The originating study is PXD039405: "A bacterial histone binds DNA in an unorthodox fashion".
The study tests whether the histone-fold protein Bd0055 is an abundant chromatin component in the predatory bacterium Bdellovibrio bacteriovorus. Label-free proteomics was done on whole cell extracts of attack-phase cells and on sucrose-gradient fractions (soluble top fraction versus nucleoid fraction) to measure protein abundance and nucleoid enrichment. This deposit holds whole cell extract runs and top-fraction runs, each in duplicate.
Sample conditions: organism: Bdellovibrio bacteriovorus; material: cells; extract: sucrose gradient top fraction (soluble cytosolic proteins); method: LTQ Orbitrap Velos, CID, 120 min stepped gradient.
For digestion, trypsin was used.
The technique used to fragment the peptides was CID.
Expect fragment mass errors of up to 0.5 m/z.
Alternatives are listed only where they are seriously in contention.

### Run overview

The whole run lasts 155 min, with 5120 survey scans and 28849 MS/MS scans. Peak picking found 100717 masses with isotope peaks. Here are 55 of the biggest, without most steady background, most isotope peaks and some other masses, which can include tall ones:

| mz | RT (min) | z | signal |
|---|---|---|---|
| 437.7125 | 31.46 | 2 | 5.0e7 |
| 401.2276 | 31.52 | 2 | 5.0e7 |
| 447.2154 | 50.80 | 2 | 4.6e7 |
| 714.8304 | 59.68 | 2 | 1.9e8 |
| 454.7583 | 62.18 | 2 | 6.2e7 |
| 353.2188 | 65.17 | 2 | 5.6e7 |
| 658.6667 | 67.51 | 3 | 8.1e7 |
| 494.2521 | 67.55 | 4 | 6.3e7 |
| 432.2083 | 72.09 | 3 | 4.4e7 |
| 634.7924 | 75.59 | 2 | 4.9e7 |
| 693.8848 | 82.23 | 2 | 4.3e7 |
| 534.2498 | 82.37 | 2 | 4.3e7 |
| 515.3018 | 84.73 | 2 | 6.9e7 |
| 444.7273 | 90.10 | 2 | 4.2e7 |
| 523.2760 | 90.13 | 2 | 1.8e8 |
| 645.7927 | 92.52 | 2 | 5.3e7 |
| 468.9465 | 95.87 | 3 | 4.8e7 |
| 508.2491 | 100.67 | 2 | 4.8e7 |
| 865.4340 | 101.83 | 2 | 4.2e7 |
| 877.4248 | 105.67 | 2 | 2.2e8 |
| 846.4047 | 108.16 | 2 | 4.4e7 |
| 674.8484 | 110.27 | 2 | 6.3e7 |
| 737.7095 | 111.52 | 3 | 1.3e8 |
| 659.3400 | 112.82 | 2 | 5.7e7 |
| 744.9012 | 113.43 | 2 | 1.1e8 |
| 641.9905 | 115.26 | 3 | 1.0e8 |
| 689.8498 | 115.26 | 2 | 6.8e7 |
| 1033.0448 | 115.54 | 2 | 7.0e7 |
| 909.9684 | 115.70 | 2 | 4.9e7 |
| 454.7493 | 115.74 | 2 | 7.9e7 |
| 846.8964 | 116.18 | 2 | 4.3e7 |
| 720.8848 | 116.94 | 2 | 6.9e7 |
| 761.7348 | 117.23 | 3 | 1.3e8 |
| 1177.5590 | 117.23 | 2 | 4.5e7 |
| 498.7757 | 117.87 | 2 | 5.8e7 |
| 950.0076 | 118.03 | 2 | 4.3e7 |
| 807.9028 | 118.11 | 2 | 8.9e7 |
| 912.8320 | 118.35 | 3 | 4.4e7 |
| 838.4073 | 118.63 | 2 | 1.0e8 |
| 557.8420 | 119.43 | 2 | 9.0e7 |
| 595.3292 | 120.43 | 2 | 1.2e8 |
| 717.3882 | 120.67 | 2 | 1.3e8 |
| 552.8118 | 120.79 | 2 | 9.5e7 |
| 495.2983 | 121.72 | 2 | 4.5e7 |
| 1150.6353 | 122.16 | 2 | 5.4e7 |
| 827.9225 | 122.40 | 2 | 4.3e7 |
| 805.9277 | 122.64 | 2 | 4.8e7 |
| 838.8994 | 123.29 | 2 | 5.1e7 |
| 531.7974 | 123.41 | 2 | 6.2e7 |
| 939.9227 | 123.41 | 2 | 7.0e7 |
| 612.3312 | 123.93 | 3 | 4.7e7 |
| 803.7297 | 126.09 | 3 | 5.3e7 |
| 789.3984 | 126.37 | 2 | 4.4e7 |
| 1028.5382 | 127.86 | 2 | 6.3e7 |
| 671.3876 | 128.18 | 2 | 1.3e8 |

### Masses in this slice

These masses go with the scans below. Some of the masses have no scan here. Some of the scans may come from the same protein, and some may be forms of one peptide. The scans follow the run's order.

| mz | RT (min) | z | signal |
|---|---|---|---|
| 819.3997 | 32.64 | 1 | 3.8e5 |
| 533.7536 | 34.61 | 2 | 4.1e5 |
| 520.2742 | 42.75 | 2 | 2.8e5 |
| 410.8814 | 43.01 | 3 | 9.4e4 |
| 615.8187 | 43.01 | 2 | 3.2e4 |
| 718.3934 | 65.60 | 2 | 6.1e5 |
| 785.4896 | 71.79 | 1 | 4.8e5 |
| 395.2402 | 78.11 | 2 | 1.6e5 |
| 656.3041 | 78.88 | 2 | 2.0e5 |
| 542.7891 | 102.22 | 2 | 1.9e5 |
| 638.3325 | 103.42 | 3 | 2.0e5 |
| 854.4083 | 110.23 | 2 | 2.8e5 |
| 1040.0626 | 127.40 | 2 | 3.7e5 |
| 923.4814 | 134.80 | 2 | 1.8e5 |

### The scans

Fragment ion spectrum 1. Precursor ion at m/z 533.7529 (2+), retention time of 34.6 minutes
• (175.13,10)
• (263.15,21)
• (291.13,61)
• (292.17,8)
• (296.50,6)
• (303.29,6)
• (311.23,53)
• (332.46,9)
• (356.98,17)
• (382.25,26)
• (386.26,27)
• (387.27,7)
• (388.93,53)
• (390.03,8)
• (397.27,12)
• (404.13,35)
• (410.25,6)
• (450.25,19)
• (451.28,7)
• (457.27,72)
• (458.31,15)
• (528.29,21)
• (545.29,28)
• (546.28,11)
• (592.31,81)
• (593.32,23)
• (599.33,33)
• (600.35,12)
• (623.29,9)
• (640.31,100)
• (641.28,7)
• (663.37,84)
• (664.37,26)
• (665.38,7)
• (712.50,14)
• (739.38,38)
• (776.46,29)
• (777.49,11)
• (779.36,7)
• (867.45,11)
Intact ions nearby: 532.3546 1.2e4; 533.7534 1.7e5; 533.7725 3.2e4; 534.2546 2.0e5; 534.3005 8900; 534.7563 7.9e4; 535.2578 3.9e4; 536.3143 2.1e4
Best candidate: no reliable match

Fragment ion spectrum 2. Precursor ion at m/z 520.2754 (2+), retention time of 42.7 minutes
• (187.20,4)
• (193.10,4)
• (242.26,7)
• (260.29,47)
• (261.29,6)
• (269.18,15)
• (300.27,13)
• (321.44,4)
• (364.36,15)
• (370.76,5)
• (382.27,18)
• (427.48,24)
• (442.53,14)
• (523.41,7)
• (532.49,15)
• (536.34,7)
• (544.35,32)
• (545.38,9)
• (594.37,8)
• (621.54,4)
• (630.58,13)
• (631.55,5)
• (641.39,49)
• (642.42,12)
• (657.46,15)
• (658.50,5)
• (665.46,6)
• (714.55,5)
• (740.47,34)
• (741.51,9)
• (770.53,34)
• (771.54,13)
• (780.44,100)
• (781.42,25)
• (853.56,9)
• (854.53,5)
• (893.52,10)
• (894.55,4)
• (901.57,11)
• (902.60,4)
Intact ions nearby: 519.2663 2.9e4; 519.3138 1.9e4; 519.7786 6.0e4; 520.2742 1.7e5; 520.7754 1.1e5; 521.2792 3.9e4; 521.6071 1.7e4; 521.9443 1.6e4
Best candidate: GEIVHEDLK [99%]
From: 23S rRNA methyltransferase (Bd1632, Q6MMJ6)
Fragment ions:
| m/z | ion |
|---|---|
| 780.44 | b7 |
| 641.39 | y5 |
| 260.29 | y2 |
| 740.47 | y6 |
| 781.42 | b7 iso1 |
| 427.48 | y7 2+ |
| 300.27 | b3 |
| 642.42 | y5 iso1 |
| 893.52 | b8 |
| 853.56 | y7 |
| 741.51 | y6 iso1 |
| 242.26 | y2-H2O |
| 536.34 | b5 |
| 665.46 | b6 |
| 854.53 | y7 iso1 |
| 370.76 | y6 2+ |
| 187.20 | b2 |
| 321.44 | y5 2+ |
| 894.55 | b8 iso1 |

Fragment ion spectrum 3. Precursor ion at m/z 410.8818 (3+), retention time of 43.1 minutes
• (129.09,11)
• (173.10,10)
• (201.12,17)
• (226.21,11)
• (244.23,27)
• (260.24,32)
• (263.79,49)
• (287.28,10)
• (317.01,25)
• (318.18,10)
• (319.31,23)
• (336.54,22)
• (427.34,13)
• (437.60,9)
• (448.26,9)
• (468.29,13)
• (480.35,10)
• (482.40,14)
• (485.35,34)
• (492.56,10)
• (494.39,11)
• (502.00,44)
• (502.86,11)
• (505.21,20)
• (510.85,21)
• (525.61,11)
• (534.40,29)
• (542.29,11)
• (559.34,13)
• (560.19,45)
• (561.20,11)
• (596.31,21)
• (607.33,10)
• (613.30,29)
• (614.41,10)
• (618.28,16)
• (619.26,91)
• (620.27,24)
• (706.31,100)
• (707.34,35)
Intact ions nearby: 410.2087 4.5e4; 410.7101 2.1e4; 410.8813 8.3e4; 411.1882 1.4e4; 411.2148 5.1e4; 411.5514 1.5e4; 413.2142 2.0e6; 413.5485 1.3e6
Best candidate: YM(+15.99)HGIQQIPK [99%]
From: 3-hxdroxyacyl-CoA dehydrogenase (Bd2691, Q6MJS7)
Fragment ions:
| m/z | ion |
|---|---|
| 485.35 | y4 |
| 613.30 | y5 |
| 244.23 | y2 |
| 596.31 | y5-NH3 |
| 505.21 | b4 |
| 618.28 | b5 |
| 468.29 | y4-NH3 |
| 226.21 | y2-H2O |
| 129.09 | y1-H2O |
| 494.39 | b8 2+ |
| 614.41 | y5 iso1 |
| 448.26 | b3 |

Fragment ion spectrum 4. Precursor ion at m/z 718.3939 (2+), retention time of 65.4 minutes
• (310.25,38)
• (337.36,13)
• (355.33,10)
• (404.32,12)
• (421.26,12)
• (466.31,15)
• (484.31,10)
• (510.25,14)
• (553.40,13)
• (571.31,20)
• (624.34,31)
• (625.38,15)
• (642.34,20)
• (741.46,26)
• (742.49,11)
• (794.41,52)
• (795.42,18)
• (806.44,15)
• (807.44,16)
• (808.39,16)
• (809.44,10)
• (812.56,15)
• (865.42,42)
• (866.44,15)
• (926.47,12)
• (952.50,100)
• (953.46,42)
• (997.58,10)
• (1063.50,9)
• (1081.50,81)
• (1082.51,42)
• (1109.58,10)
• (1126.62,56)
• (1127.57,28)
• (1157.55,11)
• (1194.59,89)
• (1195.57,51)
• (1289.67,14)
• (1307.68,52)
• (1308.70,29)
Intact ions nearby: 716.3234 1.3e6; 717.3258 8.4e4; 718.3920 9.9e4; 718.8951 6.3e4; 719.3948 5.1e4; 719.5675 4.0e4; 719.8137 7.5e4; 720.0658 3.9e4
Best candidate: KLIESAVANAEYK [99%]
From: Large ribosomal subunit protein uL22 (rplV, Q6MJ19)
Fragment ions:
| m/z | ion |
|---|---|
| 952.50 | y9 |
| 1194.59 | y11 |
| 1081.50 | y10 |
| 1126.62 | b11 |
| 1307.68 | y12 |
| 794.41 | y7 |
| 1195.57 | y11 iso1 |
| 1082.51 | y10 iso1 |
| 953.46 | y9 iso1 |
| 865.42 | y8 |
| 310.25 | y2 |
| 624.34 | y5 |
| 1308.70 | y12 iso1 |
| 1127.57 | b11 iso1 |
| 741.46 | b7 |
| 642.34 | b6 |
| 571.31 | b5 |
| 466.31 | b4-H2O |
| 866.44 | y8 iso1 |
| 812.56 | b8 |
| 1289.67 | b12 |
| 510.25 | y4 |
| 337.36 | b3-H2O |
| 553.40 | b5-H2O |
| 421.26 | y3-H2O |
| 926.47 | b9 |
| 742.49 | b7 iso1 |
| 355.33 | b3 |
| 997.58 | b10 |
| 1109.58 | b11-NH3 |
| 484.31 | b4 |
| 1063.50 | y10-H2O |

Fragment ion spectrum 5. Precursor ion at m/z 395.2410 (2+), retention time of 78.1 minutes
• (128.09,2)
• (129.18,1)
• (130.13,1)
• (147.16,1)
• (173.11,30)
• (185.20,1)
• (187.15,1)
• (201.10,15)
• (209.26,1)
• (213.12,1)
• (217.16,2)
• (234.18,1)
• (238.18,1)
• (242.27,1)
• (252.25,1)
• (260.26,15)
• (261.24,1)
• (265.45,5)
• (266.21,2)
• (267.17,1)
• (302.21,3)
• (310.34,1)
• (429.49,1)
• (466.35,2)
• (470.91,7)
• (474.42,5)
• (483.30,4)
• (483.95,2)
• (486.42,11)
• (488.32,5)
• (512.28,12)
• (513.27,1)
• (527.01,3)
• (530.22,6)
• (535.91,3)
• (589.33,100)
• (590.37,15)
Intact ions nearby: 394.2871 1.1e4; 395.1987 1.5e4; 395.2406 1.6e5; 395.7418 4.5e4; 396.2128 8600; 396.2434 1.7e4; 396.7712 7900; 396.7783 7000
Best candidate: TVDTLLK [35%]; alternatively SITLDIK [20%]; alternatively LSTVELK [10%]
Another sequence also explains some of the peaks.
Fragment ions, taking the likeliest candidate:
| m/z | ion |
|---|---|
| 589.33 | y5 |
| 173.11 | a2 |
| 201.10 | b2 |
| 590.37 | y5 iso1 |
| 260.26 | y2 |
| 512.28 | b5-H2O |
| 530.22 | b5 |
| 474.42 | y4 |
| 513.27 | b5-H2O iso1 |

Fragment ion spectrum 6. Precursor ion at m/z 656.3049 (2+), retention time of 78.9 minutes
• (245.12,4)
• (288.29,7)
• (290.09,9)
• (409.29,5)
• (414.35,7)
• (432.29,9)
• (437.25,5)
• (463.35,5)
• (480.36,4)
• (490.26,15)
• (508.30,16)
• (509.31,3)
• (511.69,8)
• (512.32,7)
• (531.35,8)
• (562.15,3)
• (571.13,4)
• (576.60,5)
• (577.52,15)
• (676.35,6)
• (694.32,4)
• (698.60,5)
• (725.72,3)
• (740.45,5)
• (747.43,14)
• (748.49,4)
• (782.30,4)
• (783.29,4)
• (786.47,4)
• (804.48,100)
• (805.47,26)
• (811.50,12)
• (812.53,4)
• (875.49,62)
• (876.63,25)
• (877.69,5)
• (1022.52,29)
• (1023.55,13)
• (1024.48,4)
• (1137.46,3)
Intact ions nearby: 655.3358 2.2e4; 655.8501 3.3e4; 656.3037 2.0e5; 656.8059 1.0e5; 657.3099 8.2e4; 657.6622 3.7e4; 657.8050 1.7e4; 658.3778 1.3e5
Best candidate: TGMFAGESNELR [99%]
From: 3-hxdroxyacyl-CoA dehydrogenase (Bd2691, Q6MJS7)
Fragment ions:
| m/z | ion |
|---|---|
| 804.48 | y7 |
| 875.49 | y8 |
| 1022.52 | y9 |
| 805.47 | y7 iso1 |
| 876.63 | y8 iso1 |
| 508.30 | b5 |
| 490.26 | b5-H2O |
| 577.52 | y10 2+ |
| 747.43 | y6 |
| 1023.55 | y9 iso1 |
| 290.09 | b3 |
| 511.69 | y9 2+ |
| 531.35 | y4 |
| 288.29 | y2 |
| 676.35 | b7-H2O |
| 437.25 | b4 |
| 409.29 | a4 |
| 480.36 | a5 |
| 748.49 | y6 iso1 |
| 786.47 | y7-H2O |
| 694.32 | b7 |
| 1024.48 | b10 |
| 509.31 | b5 iso1 |
| 1137.46 | b11 |

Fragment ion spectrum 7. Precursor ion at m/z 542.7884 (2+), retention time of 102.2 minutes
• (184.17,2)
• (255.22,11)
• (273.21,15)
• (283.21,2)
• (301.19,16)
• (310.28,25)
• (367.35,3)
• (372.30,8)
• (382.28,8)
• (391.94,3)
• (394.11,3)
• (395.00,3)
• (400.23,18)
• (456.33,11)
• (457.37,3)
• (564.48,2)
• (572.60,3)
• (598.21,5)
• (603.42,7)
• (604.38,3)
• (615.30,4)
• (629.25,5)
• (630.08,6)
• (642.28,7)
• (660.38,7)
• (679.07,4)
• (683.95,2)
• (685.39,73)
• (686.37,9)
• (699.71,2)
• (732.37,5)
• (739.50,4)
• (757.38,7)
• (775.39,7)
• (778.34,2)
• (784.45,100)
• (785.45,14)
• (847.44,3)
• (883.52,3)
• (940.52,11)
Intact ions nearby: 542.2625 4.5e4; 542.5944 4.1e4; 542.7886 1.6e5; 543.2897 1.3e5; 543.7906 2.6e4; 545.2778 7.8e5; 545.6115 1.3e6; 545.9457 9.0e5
Best candidate: GSGVVFLDYK [99%]
From: ABC-type transport system involved in gliding motility (gldG, Q6MP41)
Fragment ions:
| m/z | ion |
|---|---|
| 784.45 | y6 |
| 685.39 | y5 |
| 310.28 | y2 |
| 400.23 | b5 |
| 301.19 | b4 |
| 273.21 | a4 |
| 785.45 | y6 iso1 |
| 940.52 | y8 |
| 686.37 | y5 iso1 |
| 372.30 | a5 |
| 382.28 | b5-H2O |
| 757.38 | b8-H2O |
| 660.38 | b7 |
| 642.28 | b7-H2O |
| 775.39 | b8 |
| 883.52 | y7 |
| 283.21 | b4-H2O |
| 184.17 | b3-H2O |

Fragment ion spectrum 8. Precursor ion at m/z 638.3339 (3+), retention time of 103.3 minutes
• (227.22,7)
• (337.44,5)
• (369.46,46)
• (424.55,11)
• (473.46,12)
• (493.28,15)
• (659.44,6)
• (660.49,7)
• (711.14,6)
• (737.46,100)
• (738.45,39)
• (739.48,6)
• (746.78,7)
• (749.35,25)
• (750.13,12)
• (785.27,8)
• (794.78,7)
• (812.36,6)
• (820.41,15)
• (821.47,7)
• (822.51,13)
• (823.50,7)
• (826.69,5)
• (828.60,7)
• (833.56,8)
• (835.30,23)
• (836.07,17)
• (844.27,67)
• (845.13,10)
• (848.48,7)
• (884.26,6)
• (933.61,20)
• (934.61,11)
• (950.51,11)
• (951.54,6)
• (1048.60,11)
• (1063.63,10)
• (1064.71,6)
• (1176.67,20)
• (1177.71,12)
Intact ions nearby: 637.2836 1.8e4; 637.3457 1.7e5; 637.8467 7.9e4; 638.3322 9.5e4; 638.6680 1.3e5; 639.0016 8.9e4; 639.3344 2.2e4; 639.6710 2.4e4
Best candidate: LIVIHDEIDQPFAQM(+15.99)K [99%]
From: Peptidyl-tRNA hydrolase (pth, Q6MJR3)
Fragment ions:
| m/z | ion |
|---|---|
| 737.46 | y6 |
| 844.27 | y14 2+ |
| 369.46 | y6 2+ |
| 738.45 | y6 iso1 |
| 1176.67 | b10 |
| 933.61 | b8 |
| 820.41 | b7 |
| 493.28 | y4 |
| 1177.71 | b10 iso1 |
| 934.61 | b8 iso1 |
| 1048.60 | b9 |
| 848.48 | y7-NH3 |
| 227.22 | b2 |
| 821.47 | b7 iso1 |
| 660.49 | y11-H2O 2+ |
| 746.78 | b13 2+ |
| 884.26 | b15 2+ |
| 711.14 | b12 2+ |

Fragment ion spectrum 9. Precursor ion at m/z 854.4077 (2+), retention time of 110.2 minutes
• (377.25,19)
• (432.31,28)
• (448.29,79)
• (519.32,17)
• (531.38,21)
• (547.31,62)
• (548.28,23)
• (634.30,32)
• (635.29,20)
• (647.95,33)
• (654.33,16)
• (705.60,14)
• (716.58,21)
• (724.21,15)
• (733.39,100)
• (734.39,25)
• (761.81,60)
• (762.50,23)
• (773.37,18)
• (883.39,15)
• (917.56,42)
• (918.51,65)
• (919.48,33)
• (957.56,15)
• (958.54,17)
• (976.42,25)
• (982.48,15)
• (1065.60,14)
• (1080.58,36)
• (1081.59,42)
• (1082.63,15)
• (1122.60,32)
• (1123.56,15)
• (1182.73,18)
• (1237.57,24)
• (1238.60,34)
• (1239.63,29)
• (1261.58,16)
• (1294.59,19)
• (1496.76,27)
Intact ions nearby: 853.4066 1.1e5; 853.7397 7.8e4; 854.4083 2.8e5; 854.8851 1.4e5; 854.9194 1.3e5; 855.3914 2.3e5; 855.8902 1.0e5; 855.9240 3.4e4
Best candidate: GEGPEGTYALVDEVSGK [90%]
From: ABC-type transport system involved in gliding motility (gldG, Q6MP41)
Fragment ions:
| m/z | ion |
|---|---|
| 733.39 | y7 |
| 761.81 | y15 2+ |
| 917.56 | y9 |
| 1080.58 | y10 |
| 1238.60 | y12 |
| 634.30 | y6 |
| 1239.63 | y12 iso1 |
| 734.39 | y7 iso1 |
| 773.37 | b8-H2O |
| 519.32 | y5 |

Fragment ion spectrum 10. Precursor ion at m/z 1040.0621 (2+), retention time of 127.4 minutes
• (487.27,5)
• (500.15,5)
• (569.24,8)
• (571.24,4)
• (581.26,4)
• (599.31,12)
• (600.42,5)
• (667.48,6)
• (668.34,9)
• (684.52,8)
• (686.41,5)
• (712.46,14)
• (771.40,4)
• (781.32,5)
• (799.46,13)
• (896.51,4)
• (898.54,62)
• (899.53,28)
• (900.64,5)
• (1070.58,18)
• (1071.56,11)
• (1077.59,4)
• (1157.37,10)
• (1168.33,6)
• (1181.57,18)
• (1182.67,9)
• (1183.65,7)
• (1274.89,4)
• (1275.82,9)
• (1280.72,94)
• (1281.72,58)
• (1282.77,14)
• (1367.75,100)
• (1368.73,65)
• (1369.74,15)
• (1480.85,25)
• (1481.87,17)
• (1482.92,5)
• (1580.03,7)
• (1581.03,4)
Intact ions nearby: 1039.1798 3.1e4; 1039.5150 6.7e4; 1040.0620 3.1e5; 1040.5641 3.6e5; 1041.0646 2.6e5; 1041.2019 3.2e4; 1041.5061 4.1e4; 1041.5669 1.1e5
Best candidate: AEGLEVISPLGDPSNLGALAR [90%]
From: 23S rRNA methyltransferase (Bd1632, Q6MMJ6)
Fragment ions:
| m/z | ion |
|---|---|
| 1367.75 | y14 |
| 1280.72 | y13 |
| 1368.73 | y14 iso1 |
| 898.54 | y9 |
| 1281.72 | y13 iso1 |
| 899.53 | y9 iso1 |
| 1480.85 | y15 |
| 1181.57 | b12 |
| 1070.58 | y11 |
| 1481.87 | y15 iso1 |
| 712.46 | b7 |
| 799.46 | b8 |
| 599.31 | b6 |
| 1071.56 | y11 iso1 |
| 1182.67 | b12 iso1 |
| 1580.03 | y16 |
| 600.42 | y6 |
| 500.15 | b5 |
| 487.27 | y5 |
| 1581.03 | y16 iso1 |
| 896.51 | b9 |
| 581.26 | b6-H2O |
| 571.24 | a6 |
| 771.40 | a8 |

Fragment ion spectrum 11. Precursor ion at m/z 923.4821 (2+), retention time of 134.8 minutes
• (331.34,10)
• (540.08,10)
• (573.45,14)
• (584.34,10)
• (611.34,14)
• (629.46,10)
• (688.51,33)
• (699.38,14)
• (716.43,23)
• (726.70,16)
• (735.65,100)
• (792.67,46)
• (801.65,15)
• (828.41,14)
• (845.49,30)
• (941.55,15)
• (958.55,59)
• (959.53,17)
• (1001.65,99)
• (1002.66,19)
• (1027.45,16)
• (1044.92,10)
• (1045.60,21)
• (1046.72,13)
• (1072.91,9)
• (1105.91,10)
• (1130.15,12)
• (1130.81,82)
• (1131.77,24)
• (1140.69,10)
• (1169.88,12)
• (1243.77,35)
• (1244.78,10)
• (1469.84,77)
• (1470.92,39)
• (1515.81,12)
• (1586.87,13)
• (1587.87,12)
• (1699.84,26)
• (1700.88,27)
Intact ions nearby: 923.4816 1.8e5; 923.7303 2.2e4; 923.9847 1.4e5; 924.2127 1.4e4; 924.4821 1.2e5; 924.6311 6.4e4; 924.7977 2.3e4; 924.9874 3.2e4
Best candidate: DFNPELEISLDELAIK [99%]
From: Uncharacterized protein (Bd3668, Q6MH86)
Fragment ions:
| m/z | ion |
|---|---|
| 735.65 | y13 2+ |
| 1001.65 | y9 |
| 1130.81 | y10 |
| 1469.84 | y13 |
| 958.55 | b8 |
| 792.67 | y14 2+ |
| 1470.92 | y13 iso1 |
| 1243.77 | y11 |
| 688.51 | y6 |
| 845.49 | b7 |
| 1700.88 | b15 iso1 |
| 1699.84 | b15 |
| 1131.77 | y10 iso1 |
| 716.43 | b6 |
| 1045.60 | b9 |
| 1002.66 | y9 iso1 |
| 959.53 | b8 iso1 |
| 726.70 | y13-H2O 2+ |
| 801.65 | y7 |
| 941.55 | b8-NH3 |
| 828.41 | b7-NH3 |
| 573.45 | y5 |
| 699.38 | b6-NH3 |
| 1586.87 | b14 |
| 1046.72 | b9 iso1 |
| 1515.81 | b13 |
| 1587.87 | b14 iso1 |
| 1140.69 | b10-H2O |
| 1244.78 | y11 iso1 |
| 331.34 | y3 |

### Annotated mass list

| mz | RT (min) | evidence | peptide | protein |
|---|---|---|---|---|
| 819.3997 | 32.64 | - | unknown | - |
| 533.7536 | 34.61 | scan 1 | unknown | - |
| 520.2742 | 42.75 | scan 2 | GEIVHEDLK | 23S rRNA methyltransferase (Q6MMJ6) |
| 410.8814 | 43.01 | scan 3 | YM(+15.99)HGIQQIPK | 3-hxdroxyacyl-CoA dehydrogenase (Q6MJS7) |
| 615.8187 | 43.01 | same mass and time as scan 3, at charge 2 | YM(+15.99)HGIQQIPK | 3-hxdroxyacyl-CoA dehydrogenase (Q6MJS7) |
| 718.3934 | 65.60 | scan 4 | KLIESAVANAEYK | rplV |
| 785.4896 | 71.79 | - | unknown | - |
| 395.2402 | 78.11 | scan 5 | TVDTLLK (only a guess) | - |
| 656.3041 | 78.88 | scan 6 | TGMFAGESNELR | 3-hxdroxyacyl-CoA dehydrogenase (Q6MJS7) |
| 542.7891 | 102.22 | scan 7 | GSGVVFLDYK | gldG |
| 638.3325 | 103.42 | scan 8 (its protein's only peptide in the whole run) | LIVIHDEIDQPFAQM(+15.99)K | pth (rests on one peptide) |
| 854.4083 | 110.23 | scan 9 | GEGPEGTYALVDEVSGK | gldG |
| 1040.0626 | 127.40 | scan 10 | AEGLEVISPLGDPSNLGALAR | 23S rRNA methyltransferase (Q6MMJ6) |
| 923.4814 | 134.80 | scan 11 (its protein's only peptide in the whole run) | DFNPELEISLDELAIK | Uncharacterized protein (Q6MH86) (rests on one peptide) |

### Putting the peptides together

- Scans 2 and 10: 2 peptides of 23S rRNA methyltransferase (Bd1632, Q6MMJ6). These scans cover residues 51-59 and 111-131 of its 251 residues.
- Scans 3 and 6: 2 peptides of 3-hxdroxyacyl-CoA dehydrogenase (Bd2691, Q6MJS7). These scans cover residues 79-90 and 93-102 of its 271 residues.
- Scans 7 and 9: 2 peptides of ABC-type transport system involved in gliding motility (gldG, Q6MP41). These scans cover residues 176-185 and 398-414 of its 511 residues.